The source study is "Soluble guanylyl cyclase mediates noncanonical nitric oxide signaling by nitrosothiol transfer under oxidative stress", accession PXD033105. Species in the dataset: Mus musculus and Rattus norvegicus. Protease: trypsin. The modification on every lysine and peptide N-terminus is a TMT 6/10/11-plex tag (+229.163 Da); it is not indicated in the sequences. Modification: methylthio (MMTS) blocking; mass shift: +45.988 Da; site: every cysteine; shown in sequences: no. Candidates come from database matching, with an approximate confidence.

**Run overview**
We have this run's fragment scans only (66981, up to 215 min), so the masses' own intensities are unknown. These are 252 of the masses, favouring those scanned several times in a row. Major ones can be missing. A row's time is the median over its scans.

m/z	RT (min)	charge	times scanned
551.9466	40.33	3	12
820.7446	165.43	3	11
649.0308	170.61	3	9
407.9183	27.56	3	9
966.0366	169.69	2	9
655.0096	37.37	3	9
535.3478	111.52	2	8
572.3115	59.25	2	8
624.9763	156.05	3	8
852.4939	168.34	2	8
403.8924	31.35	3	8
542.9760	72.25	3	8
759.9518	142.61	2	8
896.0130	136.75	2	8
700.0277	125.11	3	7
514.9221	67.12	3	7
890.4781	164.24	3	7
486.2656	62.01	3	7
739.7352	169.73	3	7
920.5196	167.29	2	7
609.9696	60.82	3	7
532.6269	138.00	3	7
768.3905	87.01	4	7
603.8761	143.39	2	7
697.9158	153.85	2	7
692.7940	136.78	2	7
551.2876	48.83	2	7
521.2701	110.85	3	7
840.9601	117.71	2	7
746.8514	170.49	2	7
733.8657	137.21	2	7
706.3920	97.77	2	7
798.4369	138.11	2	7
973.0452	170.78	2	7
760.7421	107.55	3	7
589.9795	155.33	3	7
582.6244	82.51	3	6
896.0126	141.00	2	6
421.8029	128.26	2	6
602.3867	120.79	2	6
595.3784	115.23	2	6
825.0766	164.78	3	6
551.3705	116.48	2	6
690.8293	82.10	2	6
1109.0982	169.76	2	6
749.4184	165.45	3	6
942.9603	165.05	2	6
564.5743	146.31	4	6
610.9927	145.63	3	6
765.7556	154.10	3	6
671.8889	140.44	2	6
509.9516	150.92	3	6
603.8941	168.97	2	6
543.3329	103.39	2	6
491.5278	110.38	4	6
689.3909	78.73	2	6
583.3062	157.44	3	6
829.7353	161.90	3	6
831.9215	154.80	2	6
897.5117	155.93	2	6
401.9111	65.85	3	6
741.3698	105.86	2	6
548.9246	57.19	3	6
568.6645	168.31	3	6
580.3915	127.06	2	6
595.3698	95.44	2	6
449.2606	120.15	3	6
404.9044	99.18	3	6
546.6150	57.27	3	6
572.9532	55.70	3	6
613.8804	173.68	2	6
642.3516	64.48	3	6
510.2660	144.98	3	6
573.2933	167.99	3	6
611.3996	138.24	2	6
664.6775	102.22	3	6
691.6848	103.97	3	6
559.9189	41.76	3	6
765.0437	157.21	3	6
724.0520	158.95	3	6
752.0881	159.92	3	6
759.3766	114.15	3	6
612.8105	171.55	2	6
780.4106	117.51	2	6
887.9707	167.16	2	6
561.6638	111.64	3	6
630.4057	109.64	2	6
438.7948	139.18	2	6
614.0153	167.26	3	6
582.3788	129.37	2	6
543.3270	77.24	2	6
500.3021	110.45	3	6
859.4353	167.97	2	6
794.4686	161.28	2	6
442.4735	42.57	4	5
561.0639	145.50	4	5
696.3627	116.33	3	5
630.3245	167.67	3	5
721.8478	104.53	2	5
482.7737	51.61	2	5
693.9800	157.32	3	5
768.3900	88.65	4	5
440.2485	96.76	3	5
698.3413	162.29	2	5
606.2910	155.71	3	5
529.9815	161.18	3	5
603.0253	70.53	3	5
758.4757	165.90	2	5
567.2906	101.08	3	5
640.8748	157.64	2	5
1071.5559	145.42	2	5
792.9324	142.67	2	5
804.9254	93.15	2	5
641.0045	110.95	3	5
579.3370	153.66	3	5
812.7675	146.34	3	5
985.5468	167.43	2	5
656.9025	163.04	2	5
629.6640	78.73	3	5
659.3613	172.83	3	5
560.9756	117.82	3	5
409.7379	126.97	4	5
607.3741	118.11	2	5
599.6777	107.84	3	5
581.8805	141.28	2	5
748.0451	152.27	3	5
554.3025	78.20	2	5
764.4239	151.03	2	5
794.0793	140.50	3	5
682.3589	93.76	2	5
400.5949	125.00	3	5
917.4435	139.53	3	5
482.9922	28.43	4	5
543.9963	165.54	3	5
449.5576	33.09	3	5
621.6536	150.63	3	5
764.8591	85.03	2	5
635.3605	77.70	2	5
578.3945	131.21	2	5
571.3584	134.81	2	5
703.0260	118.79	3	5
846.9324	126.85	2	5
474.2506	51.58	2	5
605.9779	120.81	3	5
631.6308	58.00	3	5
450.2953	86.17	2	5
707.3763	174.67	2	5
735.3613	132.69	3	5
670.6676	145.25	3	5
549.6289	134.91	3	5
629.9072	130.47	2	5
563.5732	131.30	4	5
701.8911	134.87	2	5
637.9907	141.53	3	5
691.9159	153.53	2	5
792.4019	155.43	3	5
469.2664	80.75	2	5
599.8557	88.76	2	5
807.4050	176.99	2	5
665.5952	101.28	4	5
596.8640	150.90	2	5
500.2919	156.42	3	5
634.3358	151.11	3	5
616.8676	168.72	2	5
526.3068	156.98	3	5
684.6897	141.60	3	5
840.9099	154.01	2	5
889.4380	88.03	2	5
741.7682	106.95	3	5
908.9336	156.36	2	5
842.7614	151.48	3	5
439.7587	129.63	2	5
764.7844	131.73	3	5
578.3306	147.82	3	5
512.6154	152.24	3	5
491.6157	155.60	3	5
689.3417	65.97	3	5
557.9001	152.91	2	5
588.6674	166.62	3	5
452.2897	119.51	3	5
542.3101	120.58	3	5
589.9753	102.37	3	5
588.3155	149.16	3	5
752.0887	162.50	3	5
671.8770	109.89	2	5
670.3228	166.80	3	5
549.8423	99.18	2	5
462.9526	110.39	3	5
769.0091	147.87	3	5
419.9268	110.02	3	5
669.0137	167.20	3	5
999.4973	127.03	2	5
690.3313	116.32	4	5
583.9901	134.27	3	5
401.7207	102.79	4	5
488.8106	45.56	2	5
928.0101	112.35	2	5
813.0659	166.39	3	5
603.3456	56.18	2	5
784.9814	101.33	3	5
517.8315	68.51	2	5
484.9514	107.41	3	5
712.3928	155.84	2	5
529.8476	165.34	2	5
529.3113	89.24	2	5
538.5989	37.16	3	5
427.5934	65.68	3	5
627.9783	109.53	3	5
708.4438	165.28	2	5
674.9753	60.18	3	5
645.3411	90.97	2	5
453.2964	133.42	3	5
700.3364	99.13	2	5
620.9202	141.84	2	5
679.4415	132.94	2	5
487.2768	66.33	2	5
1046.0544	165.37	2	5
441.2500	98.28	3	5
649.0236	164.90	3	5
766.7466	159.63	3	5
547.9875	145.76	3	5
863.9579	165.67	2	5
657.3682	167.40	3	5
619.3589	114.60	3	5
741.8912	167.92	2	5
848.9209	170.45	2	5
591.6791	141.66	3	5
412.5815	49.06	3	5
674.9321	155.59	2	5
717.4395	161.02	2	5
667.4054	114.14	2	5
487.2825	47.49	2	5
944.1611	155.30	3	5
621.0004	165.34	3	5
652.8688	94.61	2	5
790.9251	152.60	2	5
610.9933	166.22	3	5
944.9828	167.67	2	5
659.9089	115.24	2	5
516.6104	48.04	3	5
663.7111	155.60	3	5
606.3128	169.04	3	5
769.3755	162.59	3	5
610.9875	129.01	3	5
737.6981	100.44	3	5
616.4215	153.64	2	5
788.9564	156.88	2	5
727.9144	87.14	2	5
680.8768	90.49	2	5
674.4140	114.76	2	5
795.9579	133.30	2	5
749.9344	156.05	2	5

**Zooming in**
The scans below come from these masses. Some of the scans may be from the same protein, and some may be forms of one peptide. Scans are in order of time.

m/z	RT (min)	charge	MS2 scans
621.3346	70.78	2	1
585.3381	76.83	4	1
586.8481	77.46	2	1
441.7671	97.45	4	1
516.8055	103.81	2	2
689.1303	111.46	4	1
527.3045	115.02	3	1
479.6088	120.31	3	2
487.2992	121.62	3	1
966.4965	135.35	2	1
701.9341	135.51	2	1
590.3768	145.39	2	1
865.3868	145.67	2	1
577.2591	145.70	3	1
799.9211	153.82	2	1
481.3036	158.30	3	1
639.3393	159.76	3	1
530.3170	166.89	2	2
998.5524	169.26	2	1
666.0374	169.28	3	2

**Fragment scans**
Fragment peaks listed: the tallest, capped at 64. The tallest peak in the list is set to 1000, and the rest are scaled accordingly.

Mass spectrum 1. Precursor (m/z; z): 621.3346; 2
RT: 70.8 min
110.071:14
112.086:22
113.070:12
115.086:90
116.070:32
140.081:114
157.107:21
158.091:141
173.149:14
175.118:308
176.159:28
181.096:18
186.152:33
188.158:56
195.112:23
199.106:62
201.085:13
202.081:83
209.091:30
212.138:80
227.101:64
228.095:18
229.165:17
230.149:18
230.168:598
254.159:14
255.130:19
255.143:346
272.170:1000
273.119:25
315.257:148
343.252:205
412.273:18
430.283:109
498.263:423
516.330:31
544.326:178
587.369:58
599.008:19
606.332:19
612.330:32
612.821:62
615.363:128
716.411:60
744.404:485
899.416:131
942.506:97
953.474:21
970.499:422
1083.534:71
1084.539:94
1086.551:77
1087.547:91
Possible identities: {"ISNAEPEPR": "very strong, 99%"}
Assigned peaks:
| m/z | ion |
|---|---|
| 175.12 | y1 |
| 272.17 | y2 |
| 498.26 | y4 |
| 899.42 | y8 |
| 343.25 | b1 |
| 430.28 | b2 |
| 544.33 | b3 |
| 615.36 | b4 |
| 744.40 | b5 |
| 970.50 | b7 |
| 157.11 | y1-H2O |
| 158.09 | y1-NH3 |
| 254.16 | y2-H2O |
| 255.14 | y2-NH3 |
| 412.27 | b2-H2O |
| 953.47 | b7-NH3 |
| 315.26 | a1 |
| 516.33 | a3 |
| 587.37 | a4 |
| 716.41 | a5 |
| 942.51 | a7 |
| 612.33 | parent-H2O^2+ |
| 612.82 | parent-NH3^2+ |
| 199.11 | int(EP-CO) |
| 201.09 | int(AE) |
| 202.08 | int(SN) |
| 209.09 | int(EP-H2O) |
| 227.10 | int(EP) |
| 273.12 | int(SNA) |
| 112.09 | immonium R-NH3 |
| 230.17 | whole tag |

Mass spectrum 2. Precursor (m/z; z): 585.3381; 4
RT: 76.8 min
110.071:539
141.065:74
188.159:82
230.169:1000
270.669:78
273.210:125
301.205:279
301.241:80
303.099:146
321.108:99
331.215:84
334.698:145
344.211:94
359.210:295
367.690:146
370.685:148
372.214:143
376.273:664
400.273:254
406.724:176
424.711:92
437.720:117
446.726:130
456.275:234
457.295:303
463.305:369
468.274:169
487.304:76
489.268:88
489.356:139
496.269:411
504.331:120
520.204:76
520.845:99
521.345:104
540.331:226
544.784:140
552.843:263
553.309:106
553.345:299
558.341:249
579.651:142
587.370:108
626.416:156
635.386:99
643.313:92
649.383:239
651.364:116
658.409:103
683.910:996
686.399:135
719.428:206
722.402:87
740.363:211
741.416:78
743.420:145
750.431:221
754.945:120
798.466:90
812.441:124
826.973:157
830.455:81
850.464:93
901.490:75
Possible identities: {"AVGTQGSAAPGNKDHLK": "very strong, 99%"}
Assigned peaks:
| m/z | ion |
|---|---|
| 376.27 | y1 |
| 489.36 | y2 |
| 626.42 | y3 |
| 635.39 | y7^2+ |
| 683.91 | y8^2+ |
| 456.28 | y8^3+ |
| 719.43 | y9^2+ |
| 754.95 | y10^2+ |
| 798.47 | y11^2+ |
| 826.97 | y12^2+ |
| 301.21 | b1 |
| 400.27 | b2 |
| 457.30 | b3 |
| 558.34 | b4 |
| 686.40 | b5 |
| 743.42 | b6 |
| 830.46 | b7 |
| 901.49 | b8 |
| 540.33 | b4-H2O |
| 812.44 | b7-H2O |
| 273.21 | a1 |
| 658.41 | a5 |
| 110.07 | immonium H |
| 230.17 | whole tag |

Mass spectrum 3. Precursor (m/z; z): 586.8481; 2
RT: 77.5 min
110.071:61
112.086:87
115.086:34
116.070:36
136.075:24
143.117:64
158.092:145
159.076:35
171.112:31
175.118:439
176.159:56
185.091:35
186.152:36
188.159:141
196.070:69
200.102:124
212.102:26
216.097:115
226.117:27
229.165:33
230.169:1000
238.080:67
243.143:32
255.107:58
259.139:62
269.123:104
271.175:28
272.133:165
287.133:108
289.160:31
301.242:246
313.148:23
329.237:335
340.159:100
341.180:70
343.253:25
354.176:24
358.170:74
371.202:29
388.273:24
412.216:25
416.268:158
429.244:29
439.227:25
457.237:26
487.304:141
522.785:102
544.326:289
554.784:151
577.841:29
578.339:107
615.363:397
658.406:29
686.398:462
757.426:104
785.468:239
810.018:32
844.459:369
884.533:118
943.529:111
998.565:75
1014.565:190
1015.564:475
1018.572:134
Possible identities: {"VSAGAAVVNR": "very strong, 99%"}
Assigned peaks:
| m/z | ion |
|---|---|
| 175.12 | y1 |
| 289.16 | y2 |
| 757.43 | y8 |
| 844.46 | y9 |
| 329.24 | b1 |
| 416.27 | b2 |
| 487.30 | b3 |
| 544.33 | b4 |
| 615.36 | b5 |
| 686.40 | b6 |
| 785.47 | b7 |
| 884.53 | b8 |
| 158.09 | y1-NH3 |
| 272.13 | y2-NH3 |
| 371.20 | y3-NH3 |
| 301.24 | a1 |
| 388.27 | a2 |
| 658.41 | a6 |
| 577.84 | parent-H2O^2+ |
| 578.34 | parent-NH3^2+ |
| 143.12 | int(AV-CO) |
| 159.08 | int(SA) |
| 171.11 | int(AV) |
| 200.10 | int(AGA) |
| 216.10 | int(SAG) |
| 287.13 | int(SAGA) |
| 112.09 | immonium R-NH3 |
| 230.17 | whole tag |

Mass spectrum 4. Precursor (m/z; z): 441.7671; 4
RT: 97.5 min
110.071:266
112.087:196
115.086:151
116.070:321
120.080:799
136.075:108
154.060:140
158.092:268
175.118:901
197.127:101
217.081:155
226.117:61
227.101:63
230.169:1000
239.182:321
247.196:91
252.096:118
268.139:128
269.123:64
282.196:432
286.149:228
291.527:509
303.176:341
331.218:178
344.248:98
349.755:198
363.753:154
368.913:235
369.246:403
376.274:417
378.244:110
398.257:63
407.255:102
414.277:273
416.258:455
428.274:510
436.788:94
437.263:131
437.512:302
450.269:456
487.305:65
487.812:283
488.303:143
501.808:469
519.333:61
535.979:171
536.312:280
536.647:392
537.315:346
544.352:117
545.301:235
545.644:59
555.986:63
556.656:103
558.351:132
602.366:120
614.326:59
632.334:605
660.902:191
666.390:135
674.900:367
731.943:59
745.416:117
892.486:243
Possible identities: {"RKEFLSELQR": "very strong, 99%"}
Assigned peaks:
| m/z | ion |
|---|---|
| 175.12 | y1 |
| 303.18 | y2 |
| 416.26 | y3 |
| 545.30 | y4 |
| 632.33 | y5 |
| 745.42 | y6 |
| 892.49 | y7 |
| 436.79 | b3^2+ |
| 291.53 | b3^3+ |
| 378.24 | b5^3+ |
| 407.26 | b6^3+ |
| 674.90 | b7^2+ |
| 450.27 | b7^3+ |
| 158.09 | y1-NH3 |
| 286.15 | y2-NH3 |
| 614.33 | y5-H2O |
| 363.75 | b2-NH3^2+ |
| 428.27 | b3-NH3^2+ |
| 501.81 | b4-NH3^2+ |
| 558.35 | b5-NH3^2+ |
| 666.39 | b7-NH3^2+ |
| 437.26 | parent-H2O^4+ |
| 437.51 | parent-NH3^4+ |
| 217.08 | int(SE) |
| 487.31 | int(KE) |
| 112.09 | immonium R-NH3 |
| 120.08 | immonium F |
| 230.17 | whole tag |

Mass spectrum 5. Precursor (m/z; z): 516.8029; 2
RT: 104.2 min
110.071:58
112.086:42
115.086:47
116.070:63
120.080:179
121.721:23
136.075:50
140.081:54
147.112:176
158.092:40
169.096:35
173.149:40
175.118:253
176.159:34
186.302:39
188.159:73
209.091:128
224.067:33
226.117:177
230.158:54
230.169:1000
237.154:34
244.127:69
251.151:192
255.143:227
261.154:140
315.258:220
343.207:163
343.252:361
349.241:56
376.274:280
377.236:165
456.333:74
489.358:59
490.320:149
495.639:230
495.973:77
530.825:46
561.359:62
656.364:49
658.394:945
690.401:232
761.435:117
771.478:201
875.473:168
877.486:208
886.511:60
Possible identities: {"FIAEAPR": "very strong, 99%"}
Assigned peaks:
| m/z | ion |
|---|---|
| 175.12 | y1 |
| 343.21 | y3 |
| 656.36 | y6 |
| 377.24 | b1 |
| 490.32 | b2 |
| 561.36 | b3 |
| 690.40 | b4 |
| 761.44 | b5 |
| 158.09 | y1-NH3 |
| 255.14 | y2-NH3 |
| 349.24 | a1 |
| 112.09 | immonium R-NH3 |
| 120.08 | immonium F |
| 230.17 | whole tag |

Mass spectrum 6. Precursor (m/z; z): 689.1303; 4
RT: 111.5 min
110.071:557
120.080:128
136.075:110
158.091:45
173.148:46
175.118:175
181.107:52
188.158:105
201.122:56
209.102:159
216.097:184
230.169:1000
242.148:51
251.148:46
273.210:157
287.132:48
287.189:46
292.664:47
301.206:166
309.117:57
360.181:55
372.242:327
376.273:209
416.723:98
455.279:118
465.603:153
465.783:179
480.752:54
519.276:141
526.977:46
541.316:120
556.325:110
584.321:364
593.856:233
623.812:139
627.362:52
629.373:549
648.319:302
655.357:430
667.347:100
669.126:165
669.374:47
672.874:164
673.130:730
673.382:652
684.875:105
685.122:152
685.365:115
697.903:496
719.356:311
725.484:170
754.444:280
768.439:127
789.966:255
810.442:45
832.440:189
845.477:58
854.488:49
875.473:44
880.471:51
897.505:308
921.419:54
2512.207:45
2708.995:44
Possible identities: {"AAM(+15.99)EALQSQALHATSQQPLRK": "very strong, 99%"}
Assigned peaks:
| m/z | ion |
|---|---|
| 376.27 | y1 |
| 593.86 | y8^2+ |
| 629.37 | y9^2+ |
| 697.90 | y10^2+ |
| 465.60 | y10^3+ |
| 754.44 | y11^2+ |
| 789.97 | y12^2+ |
| 526.98 | y12^3+ |
| 897.51 | y14^2+ |
| 301.21 | b1 |
| 372.24 | b2 |
| 519.28 | b3 |
| 648.32 | b4 |
| 719.36 | b5 |
| 832.44 | b6 |
| 725.48 | y4-NH3 |
| 845.48 | y13-NH3^2+ |
| 455.28 | b3-CH4SO |
| 584.32 | b4-CH4SO |
| 655.36 | b5-CH4SO |
| 768.44 | b6-CH4SO |
| 273.21 | a1 |
| 673.13 | parent-CH4SO^4+ |
| 684.88 | parent-NH3^4+ |
| 181.11 | int(HA-CO) |
| 209.10 | int(HA) |
| 216.10 | int(QS) |
| 242.15 | int(LQ) |
| 251.15 | int(LH) |
| 287.13 | int(SQA) |
| 110.07 | immonium H |
| 230.17 | whole tag |
| 673.38 | parent-CH4SO^4+ 13C |
| 685.12 | parent-NH3^4+ 13C |

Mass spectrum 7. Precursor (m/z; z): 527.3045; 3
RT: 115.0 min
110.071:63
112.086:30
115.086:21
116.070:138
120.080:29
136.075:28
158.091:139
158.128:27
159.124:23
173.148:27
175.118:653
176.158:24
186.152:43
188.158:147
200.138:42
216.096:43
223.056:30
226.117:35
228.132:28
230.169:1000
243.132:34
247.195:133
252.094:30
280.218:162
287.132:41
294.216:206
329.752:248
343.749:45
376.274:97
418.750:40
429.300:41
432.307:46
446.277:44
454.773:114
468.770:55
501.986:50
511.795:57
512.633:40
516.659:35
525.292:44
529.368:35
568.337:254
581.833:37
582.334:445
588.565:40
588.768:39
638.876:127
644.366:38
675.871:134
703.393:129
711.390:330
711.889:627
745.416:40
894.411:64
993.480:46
Possible identities: {"KVCTNIIER": "very strong, 99%"}
Assigned peaks:
| m/z | ion |
|---|---|
| 175.12 | y1 |
| 644.37 | y5 |
| 745.42 | y6 |
| 894.41 | y7 |
| 993.48 | y8 |
| 294.22 | b1^2+ |
| 343.75 | b2^2+ |
| 468.77 | b4^2+ |
| 582.33 | b6^2+ |
| 638.88 | b7^2+ |
| 703.39 | b8^2+ |
| 158.09 | y1-NH3 |
| 287.13 | y2-NH3 |
| 112.09 | immonium R-NH3 |
| 230.17 | whole tag |

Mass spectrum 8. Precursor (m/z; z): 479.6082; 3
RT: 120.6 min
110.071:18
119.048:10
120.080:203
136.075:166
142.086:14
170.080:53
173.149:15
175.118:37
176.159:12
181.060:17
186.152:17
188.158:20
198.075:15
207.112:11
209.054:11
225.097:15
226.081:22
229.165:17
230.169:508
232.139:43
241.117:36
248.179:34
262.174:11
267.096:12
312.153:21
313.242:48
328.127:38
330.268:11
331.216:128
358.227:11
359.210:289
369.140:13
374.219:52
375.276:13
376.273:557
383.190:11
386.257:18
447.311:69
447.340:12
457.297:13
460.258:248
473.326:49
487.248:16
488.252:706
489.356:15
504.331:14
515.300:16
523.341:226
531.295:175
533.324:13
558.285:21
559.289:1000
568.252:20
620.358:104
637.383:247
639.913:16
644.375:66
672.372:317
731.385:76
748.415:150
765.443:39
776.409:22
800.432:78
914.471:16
Possible identities: {"EEAIQNFK": "very strong, 99%"}
Assigned peaks:
| m/z | ion |
|---|---|
| 376.27 | y1 |
| 523.34 | y2 |
| 262.17 | y2^2+ |
| 637.38 | y3 |
| 765.44 | y4 |
| 359.21 | b1 |
| 488.25 | b2 |
| 559.29 | b3 |
| 672.37 | b4 |
| 800.43 | b5 |
| 914.47 | b6 |
| 620.36 | y3-NH3 |
| 748.42 | y4-NH3 |
| 331.22 | a1 |
| 460.26 | a2 |
| 531.30 | a3 |
| 644.38 | a4 |
| 120.08 | immonium F |
| 230.17 | whole tag |

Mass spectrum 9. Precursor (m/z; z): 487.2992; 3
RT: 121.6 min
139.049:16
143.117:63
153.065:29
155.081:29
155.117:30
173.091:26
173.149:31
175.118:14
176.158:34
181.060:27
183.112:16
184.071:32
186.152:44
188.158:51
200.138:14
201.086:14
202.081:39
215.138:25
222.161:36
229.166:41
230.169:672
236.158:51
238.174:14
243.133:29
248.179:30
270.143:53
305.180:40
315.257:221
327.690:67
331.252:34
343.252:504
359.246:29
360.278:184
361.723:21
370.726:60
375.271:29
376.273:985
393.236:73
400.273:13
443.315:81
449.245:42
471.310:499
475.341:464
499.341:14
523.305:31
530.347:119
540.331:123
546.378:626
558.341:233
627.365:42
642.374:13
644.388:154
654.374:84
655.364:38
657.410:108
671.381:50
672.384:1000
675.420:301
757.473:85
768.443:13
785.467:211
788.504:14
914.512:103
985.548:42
Possible identities: {"LQSNIEAVK": "very strong, 99%"}
Assigned peaks:
| m/z | ion |
|---|---|
| 376.27 | y1 |
| 475.34 | y2 |
| 238.17 | y2^2+ |
| 546.38 | y3 |
| 675.42 | y4 |
| 788.50 | y5 |
| 343.25 | b1 |
| 471.31 | b2 |
| 558.34 | b3 |
| 672.38 | b4 |
| 785.47 | b5 |
| 914.51 | b6 |
| 985.55 | b7 |
| 359.25 | y1-NH3 |
| 657.41 | y4-H2O |
| 540.33 | b3-H2O |
| 654.37 | b4-H2O |
| 768.44 | b5-NH3 |
| 315.26 | a1 |
| 443.32 | a2 |
| 530.35 | a3 |
| 644.39 | a4 |
| 757.47 | a5 |
| 173.09 | int(EA-CO) |
| 184.07 | int(SN-H2O) |
| 201.09 | int(EA) |
| 202.08 | int(SN) |
| 215.14 | int(IE-CO) |
| 243.13 | int(IE) |
| 230.17 | whole tag |

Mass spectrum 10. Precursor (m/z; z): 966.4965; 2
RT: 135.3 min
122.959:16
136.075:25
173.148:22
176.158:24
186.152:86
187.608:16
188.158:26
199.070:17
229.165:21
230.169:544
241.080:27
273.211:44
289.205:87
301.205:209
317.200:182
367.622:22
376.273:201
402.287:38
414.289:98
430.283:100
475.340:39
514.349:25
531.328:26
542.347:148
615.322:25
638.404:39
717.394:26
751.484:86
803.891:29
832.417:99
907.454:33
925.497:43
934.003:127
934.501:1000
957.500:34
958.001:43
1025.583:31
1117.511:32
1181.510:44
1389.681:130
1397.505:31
Possible identities: {"SITGEDM(+15.99)SDIYVK": "very strong, 99%"}
Assigned peaks:
| m/z | ion |
|---|---|
| 376.27 | y1 |
| 475.34 | y2 |
| 638.40 | y3 |
| 751.48 | y4 |
| 317.20 | b1 |
| 430.28 | b2 |
| 531.33 | b3 |
| 717.39 | b5 |
| 832.42 | b6 |
| 1181.51 | b9 |
| 1117.51 | b9-CH4SO |
| 289.21 | a1 |
| 402.29 | a2 |
| 934.50 | parent-CH4SO^2+ |
| 957.50 | parent-H2O^2+ |
| 136.08 | immonium Y |
| 230.17 | whole tag |
| 958.00 | parent-H2O^2+ 13C |

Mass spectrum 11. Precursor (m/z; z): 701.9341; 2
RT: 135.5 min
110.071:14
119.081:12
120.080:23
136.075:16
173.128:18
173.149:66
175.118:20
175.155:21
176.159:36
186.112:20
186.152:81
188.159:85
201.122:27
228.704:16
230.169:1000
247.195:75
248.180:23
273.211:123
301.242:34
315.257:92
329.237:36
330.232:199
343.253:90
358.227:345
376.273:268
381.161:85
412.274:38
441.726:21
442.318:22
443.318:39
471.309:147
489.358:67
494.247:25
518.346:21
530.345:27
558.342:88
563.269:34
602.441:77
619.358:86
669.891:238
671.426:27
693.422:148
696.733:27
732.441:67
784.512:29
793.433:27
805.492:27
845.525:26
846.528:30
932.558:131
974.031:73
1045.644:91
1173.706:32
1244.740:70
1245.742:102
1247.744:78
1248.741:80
Possible identities: {"QISLLNEK": "very strong, 99%"}
Assigned peaks:
| m/z | ion |
|---|---|
| 376.27 | y1 |
| 619.36 | y3 |
| 732.44 | y4 |
| 845.53 | y5 |
| 932.56 | y6 |
| 1045.64 | y7 |
| 358.23 | b1 |
| 471.31 | b2 |
| 558.34 | b3 |
| 671.43 | b4 |
| 784.51 | b5 |
| 330.23 | a1 |
| 443.32 | a2 |
| 530.35 | a3 |
| 693.42 | parent-NH3^2+ |
| 230.17 | whole tag |

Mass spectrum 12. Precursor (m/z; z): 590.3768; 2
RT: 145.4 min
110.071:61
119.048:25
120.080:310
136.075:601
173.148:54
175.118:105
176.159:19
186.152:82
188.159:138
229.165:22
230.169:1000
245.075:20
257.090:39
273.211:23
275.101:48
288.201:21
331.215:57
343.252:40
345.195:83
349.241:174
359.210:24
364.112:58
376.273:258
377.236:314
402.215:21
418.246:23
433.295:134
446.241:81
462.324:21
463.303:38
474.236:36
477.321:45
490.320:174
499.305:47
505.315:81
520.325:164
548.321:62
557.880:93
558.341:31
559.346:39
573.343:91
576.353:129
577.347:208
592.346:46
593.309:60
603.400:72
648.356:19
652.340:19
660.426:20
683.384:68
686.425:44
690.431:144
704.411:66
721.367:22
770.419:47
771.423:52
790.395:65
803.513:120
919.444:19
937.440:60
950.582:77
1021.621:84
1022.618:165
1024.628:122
Possible identities: {"FLLGGSK": "very strong, 99%"}
Assigned peaks:
| m/z | ion |
|---|---|
| 376.27 | y1 |
| 463.30 | y2 |
| 520.33 | y3 |
| 577.35 | y4 |
| 690.43 | y5 |
| 803.51 | y6 |
| 377.24 | b1 |
| 490.32 | b2 |
| 603.40 | b3 |
| 660.43 | b4 |
| 349.24 | a1 |
| 462.32 | a2 |
| 120.08 | immonium F |
| 230.17 | whole tag |
Apparently also in the isolation window: ITEIYEGTSEIQR, charge 3, m/z 589.98; its peaks: y1 175.12, b3 573.34, b4 686.43, y7 790.40, y8 919.44

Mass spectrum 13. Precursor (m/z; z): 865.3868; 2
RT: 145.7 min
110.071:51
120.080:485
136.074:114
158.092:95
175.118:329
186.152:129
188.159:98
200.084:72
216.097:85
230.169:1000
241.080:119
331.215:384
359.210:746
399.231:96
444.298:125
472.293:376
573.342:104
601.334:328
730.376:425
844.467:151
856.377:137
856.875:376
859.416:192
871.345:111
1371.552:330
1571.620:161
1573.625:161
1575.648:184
Possible identities: {"ELEEETNAFNCR": "very strong, 99%"}
Assigned peaks:
| m/z | ion |
|---|---|
| 175.12 | y1 |
| 871.35 | y7 |
| 1371.55 | y11 |
| 359.21 | b1 |
| 472.29 | b2 |
| 601.33 | b3 |
| 730.38 | b4 |
| 859.42 | b5 |
| 158.09 | y1-NH3 |
| 331.22 | a1 |
| 444.30 | a2 |
| 573.34 | a3 |
| 856.38 | parent-H2O^2+ |
| 856.88 | parent-NH3^2+ |
| 216.10 | int(TN) |
| 120.08 | immonium F |
| 230.17 | whole tag |

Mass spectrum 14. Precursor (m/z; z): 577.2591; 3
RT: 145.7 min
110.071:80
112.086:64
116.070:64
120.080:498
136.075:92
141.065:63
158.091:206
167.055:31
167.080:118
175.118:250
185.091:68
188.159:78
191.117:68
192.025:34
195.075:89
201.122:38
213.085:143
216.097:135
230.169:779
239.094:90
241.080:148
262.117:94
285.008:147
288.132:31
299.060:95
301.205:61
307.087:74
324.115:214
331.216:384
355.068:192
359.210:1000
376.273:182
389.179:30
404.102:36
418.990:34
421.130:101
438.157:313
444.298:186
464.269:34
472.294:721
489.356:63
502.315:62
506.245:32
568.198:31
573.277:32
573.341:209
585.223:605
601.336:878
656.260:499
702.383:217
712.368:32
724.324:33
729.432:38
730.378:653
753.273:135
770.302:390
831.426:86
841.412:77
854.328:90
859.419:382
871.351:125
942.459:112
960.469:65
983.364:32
Same neutral mass as scan 13, in a different charge state and at about the same time. Shared peaks include scan 13's b1, b2, b3, b4, b5, y1 and y7.
Possible identities: {"ELEEETNAFNCR": "very strong, 99%"}
Assigned peaks:
| m/z | ion |
|---|---|
| 175.12 | y1 |
| 324.12 | y2 |
| 438.16 | y3 |
| 585.22 | y4 |
| 656.26 | y5 |
| 770.30 | y6 |
| 871.35 | y7 |
| 359.21 | b1 |
| 472.29 | b2 |
| 601.34 | b3 |
| 730.38 | b4 |
| 859.42 | b5 |
| 960.47 | b6 |
| 158.09 | y1-NH3 |
| 307.09 | y2-NH3 |
| 421.13 | y3-NH3 |
| 568.20 | y4-NH3 |
| 753.27 | y6-NH3 |
| 854.33 | y7-NH3 |
| 983.36 | y8-NH3 |
| 712.37 | b4-H2O |
| 841.41 | b5-H2O |
| 942.46 | b6-H2O |
| 331.22 | a1 |
| 444.30 | a2 |
| 573.34 | a3 |
| 702.38 | a4 |
| 831.43 | a5 |
| 216.10 | int(TN) |
| 262.12 | int(FN) |
| 112.09 | immonium R-NH3 |
| 120.08 | immonium F |
| 230.17 | whole tag |

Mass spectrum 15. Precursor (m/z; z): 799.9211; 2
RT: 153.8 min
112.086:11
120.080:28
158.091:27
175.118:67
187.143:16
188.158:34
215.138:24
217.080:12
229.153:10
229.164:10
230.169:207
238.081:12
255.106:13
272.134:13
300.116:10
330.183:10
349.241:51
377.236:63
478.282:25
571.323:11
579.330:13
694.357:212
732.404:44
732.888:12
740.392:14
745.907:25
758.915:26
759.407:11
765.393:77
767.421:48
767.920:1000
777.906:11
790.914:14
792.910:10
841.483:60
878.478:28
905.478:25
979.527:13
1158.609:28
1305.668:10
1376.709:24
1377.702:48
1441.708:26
Possible identities: {"FTTDAITLAM(+15.99)NR": "very strong, 99%"}
Assigned peaks:
| m/z | ion |
|---|---|
| 175.12 | y1 |
| 905.48 | y8 |
| 377.24 | b1 |
| 478.28 | b2 |
| 579.33 | b3 |
| 694.36 | b4 |
| 765.39 | b5 |
| 878.48 | b6 |
| 979.53 | b7 |
| 158.09 | y1-NH3 |
| 272.13 | y2-NH3 |
| 841.48 | y8-CH4SO |
| 1158.61 | y11-CH4SO |
| 349.24 | a1 |
| 767.92 | parent-CH4SO^2+ |
| 790.91 | parent-H2O^2+ |
| 112.09 | immonium R-NH3 |
| 120.08 | immonium F |
| 230.17 | whole tag |

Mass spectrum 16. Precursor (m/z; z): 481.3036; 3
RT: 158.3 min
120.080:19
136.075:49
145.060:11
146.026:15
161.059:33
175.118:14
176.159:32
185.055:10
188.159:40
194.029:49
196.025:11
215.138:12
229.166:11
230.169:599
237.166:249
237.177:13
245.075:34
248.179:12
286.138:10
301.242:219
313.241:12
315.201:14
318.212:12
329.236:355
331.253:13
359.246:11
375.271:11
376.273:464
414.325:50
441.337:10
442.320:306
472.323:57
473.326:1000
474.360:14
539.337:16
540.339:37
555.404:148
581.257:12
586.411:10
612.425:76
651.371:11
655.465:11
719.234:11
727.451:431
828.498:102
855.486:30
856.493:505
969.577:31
Possible identities: {"VILGDELPK": "very strong, 99%"}
Assigned peaks:
| m/z | ion |
|---|---|
| 376.27 | y1 |
| 473.33 | y2 |
| 237.17 | y2^2+ |
| 586.41 | y3 |
| 329.24 | b1 |
| 442.32 | b2 |
| 555.40 | b3 |
| 612.43 | b4 |
| 727.45 | b5 |
| 856.49 | b6 |
| 969.58 | b7 |
| 359.25 | y1-NH3 |
| 301.24 | a1 |
| 414.33 | a2 |
| 828.50 | a6 |
| 245.08 | int(DE) |
| 286.14 | int(LGD) |
| 230.17 | whole tag |

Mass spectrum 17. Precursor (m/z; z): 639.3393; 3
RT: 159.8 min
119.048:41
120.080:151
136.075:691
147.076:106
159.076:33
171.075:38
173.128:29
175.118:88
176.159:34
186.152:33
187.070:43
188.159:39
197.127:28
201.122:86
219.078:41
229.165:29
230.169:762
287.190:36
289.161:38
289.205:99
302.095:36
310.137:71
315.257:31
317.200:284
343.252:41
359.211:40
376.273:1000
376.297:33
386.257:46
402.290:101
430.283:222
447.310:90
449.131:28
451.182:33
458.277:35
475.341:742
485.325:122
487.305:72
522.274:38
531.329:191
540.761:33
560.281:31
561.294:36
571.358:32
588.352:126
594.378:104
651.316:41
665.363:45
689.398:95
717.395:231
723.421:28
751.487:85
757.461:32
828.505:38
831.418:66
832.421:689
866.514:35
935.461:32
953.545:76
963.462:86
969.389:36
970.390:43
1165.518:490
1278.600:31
Compared with scan 10, this peptide measures about 15.98 Da lighter. Recurring here: that scan's b1, b2, b3, b5, b6, y1, y2 and y4. Moved by the same mass: that scan's b9 to 1165.52.
Possible identities: {"SITGEDMSDIYVK": "very strong, 99%"}
Assigned peaks:
| m/z | ion |
|---|---|
| 376.27 | y1 |
| 475.34 | y2 |
| 751.49 | y4 |
| 866.51 | y5 |
| 953.55 | y6 |
| 317.20 | b1 |
| 430.28 | b2 |
| 531.33 | b3 |
| 588.35 | b4 |
| 717.40 | b5 |
| 832.42 | b6 |
| 963.46 | b7 |
| 1165.52 | b9 |
| 1278.60 | b10 |
| 289.21 | a1 |
| 402.29 | a2 |
| 689.40 | a5 |
| 935.46 | a7 |
| 159.08 | int(TG) |
| 187.07 | int(GE) |
| 219.08 | int(MS) |
| 302.10 | int(GED) |
| 449.13 | int(DMSD) |
| 136.08 | immonium Y |
| 230.17 | whole tag |

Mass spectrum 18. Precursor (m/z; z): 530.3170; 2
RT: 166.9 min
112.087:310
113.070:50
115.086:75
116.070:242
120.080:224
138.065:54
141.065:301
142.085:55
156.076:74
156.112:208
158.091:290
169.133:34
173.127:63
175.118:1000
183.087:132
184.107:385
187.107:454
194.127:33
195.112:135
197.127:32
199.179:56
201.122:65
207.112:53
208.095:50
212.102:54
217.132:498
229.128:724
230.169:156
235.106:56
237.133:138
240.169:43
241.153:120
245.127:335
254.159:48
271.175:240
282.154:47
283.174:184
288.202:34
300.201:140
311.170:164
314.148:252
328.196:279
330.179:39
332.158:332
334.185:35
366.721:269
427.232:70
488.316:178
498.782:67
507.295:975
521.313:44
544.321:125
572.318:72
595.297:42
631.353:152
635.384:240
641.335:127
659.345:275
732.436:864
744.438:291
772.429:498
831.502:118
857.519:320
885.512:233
Possible identities: unidentified

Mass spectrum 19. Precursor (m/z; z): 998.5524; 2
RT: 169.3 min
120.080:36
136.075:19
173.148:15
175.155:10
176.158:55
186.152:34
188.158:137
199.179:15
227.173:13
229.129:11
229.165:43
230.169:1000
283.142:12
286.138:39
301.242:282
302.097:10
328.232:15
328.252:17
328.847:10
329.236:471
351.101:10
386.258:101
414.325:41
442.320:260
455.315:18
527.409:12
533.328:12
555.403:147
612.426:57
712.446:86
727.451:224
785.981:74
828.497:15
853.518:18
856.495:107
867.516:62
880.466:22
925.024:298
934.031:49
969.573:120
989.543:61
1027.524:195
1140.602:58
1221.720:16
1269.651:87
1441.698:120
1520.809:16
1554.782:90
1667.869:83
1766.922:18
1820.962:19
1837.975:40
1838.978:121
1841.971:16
Relative to scan 16, this peptide measures about 554.20 Da heavier. Recurring here: that scan's b1, b2, b3, b4, b5, b6 and b7. Shifted by that mass: scan 16's y2 to 1027.52 (y6 here), y3 to 1140.60 (y7 here).
Possible identities: {"VILGDELPKFYDE": "very strong, 99%"}
Assigned peaks:
| m/z | ion |
|---|---|
| 1027.52 | y6 |
| 1140.60 | y7 |
| 1269.65 | y8 |
| 1441.70 | y10 |
| 1554.78 | y11 |
| 1667.87 | y12 |
| 329.24 | b1 |
| 442.32 | b2 |
| 555.40 | b3 |
| 612.43 | b4 |
| 727.45 | b5 |
| 856.50 | b6 |
| 969.57 | b7 |
| 712.45 | b9^2+ |
| 785.98 | b10^2+ |
| 867.52 | b11^2+ |
| 925.02 | b12^2+ |
| 301.24 | a1 |
| 414.33 | a2 |
| 527.41 | a3 |
| 828.50 | a6 |
| 989.54 | parent-H2O^2+ |
| 199.18 | int(IL-CO) |
| 227.17 | int(IL) |
| 286.14 | int(LGD) |
| 302.10 | int(GDE) |
| 455.32 | int(PK) |
| 880.47 | int(PKFYD) |
| 120.08 | immonium F |
| 136.08 | immonium Y |
| 230.17 | whole tag |

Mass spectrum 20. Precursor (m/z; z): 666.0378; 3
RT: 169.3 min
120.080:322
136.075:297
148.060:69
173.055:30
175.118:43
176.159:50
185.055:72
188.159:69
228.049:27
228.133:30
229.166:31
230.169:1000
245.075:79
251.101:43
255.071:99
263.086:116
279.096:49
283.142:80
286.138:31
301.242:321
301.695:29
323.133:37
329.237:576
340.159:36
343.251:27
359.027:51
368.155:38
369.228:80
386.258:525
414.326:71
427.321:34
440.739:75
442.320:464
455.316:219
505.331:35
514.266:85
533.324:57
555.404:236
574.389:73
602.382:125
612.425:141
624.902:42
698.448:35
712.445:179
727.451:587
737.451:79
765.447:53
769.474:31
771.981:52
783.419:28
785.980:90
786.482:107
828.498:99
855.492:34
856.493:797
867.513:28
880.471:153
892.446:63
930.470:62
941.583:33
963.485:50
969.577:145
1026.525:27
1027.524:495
The same neutral mass as scan 19, at another charge and at about the same time. The peaks in common include scan 19's b4, b5, b6, b7, b9^2+, b10^2+, b11^2+ and y6.
Possible identities: {"VILGDELPKFYDE": "very strong, 99%"}
Assigned peaks:
| m/z | ion |
|---|---|
| 148.06 | y1 |
| 263.09 | y2 |
| 930.47 | y5 |
| 1027.52 | y6 |
| 514.27 | y6^2+ |
| 329.24 | b1 |
| 442.32 | b2 |
| 555.40 | b3 |
| 612.43 | b4 |
| 727.45 | b5 |
| 856.49 | b6 |
| 969.58 | b7 |
| 712.45 | b9^2+ |
| 785.98 | b10^2+ |
| 867.51 | b11^2+ |
| 245.08 | y2-H2O |
| 301.24 | a1 |
| 414.33 | a2 |
| 828.50 | a6 |
| 941.58 | a7 |
| 173.06 | int(GD) |
| 251.10 | int(YD-CO) |
| 279.10 | int(YD) |
| 286.14 | int(LGD) |
| 427.32 | int(PK-CO) |
| 455.32 | int(PK) |
| 505.33 | int(KF) |
| 602.38 | int(PKF) |
| 765.45 | int(PKFY) |
| 783.42 | int(KFYD) |
| 880.47 | int(PKFYD) |
| 120.08 | immonium F |
| 136.08 | immonium Y |
| 230.17 | whole tag |
| 786.48 | b10^2+ 13C |

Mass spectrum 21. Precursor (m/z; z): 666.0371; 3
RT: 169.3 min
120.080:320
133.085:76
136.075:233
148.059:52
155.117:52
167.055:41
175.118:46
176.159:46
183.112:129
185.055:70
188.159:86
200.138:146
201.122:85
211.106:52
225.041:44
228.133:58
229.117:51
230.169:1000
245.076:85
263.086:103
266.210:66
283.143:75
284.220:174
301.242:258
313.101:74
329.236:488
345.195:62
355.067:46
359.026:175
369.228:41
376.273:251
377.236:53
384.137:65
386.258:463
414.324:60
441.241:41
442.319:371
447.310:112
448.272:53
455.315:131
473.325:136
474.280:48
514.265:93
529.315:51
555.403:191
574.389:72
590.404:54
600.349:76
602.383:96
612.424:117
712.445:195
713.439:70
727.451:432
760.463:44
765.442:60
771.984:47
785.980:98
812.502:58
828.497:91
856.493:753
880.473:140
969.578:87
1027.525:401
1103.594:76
The same neutral mass as scan 19, in a different charge state and at about the same time. Recurring here: scan 19's b3, b4, b5, b6, b7, b9^2+, b10^2+ and y6.
Possible identities: {"VILGDELPKFYDE": "very strong, 99%"}
Assigned peaks:
| m/z | ion |
|---|---|
| 148.06 | y1 |
| 263.09 | y2 |
| 1027.53 | y6 |
| 514.27 | y6^2+ |
| 329.24 | b1 |
| 442.32 | b2 |
| 555.40 | b3 |
| 612.42 | b4 |
| 727.45 | b5 |
| 856.49 | b6 |
| 969.58 | b7 |
| 712.45 | b9^2+ |
| 785.98 | b10^2+ |
| 245.08 | y2-H2O |
| 301.24 | a1 |
| 414.32 | a2 |
| 828.50 | a6 |
| 455.32 | int(PK) |
| 602.38 | int(PKF) |
| 765.44 | int(PKFY) |
| 880.47 | int(PKFYD) |
| 120.08 | immonium F |
| 136.08 | immonium Y |
| 230.17 | whole tag |

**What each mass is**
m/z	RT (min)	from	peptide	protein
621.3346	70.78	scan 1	ISNAEPEPR	Septin8
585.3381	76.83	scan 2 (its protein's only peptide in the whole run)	AVGTQGSAAPGNKDHLK	Tmem41b (rests on one peptide)
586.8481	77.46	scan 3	VSAGAAVVNR	Psmb9
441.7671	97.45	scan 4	RKEFLSELQR	Septin8
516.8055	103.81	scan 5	FIAEAPR	Rpap1
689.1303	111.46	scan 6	AAM(+15.99)EALQSQALHATSQQPLRK	Septin8
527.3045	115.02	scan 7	KVCTNIIER	Myof
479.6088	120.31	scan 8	EEAIQNFK	Tcerg1
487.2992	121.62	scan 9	LQSNIEAVK	Myof
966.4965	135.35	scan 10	SITGEDM(+15.99)SDIYVK	Myof
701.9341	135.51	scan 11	QISLLNEK	Myof
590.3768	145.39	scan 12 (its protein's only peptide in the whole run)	FLLGGSK	Garre1 (rests on one peptide)
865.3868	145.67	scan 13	ELEEETNAFNCR	Septin8
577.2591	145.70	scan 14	ELEEETNAFNCR	Septin8
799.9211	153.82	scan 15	FTTDAITLAM(+15.99)NR	Psmb9
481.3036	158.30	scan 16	VILGDELPK	Psmb9
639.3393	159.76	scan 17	SITGEDMSDIYVK	Myof
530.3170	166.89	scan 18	unknown	-
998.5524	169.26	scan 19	VILGDELPKFYDE	Psmb9
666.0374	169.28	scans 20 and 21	VILGDELPKFYDE	Psmb9

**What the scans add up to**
- Scans 1, 4, 6, 13 and 14: 4 peptides of Septin-8 (Septin8, B0BNF1, Rattus norvegicus). These scans cover residues 9-17, 330-339, 390-401 and 403-423 of its 442 residues.
- Scans 3, 15, 16, 19, 20 and 21: 4 peptides of Proteasome subunit beta type-9 (Psmb9, P28077, Rattus norvegicus). These scans cover residues 40-49, 174-185 and 207-219 of its 219 residues.
- Scans 7, 9, 10, 11 and 17: 4 peptides of Myoferlin (Myof, A0ABK0LPZ8, Rattus norvegicus). These scans cover residues 103-110, 407-415, 667-675 and 1825-1837 of its 2080 residues.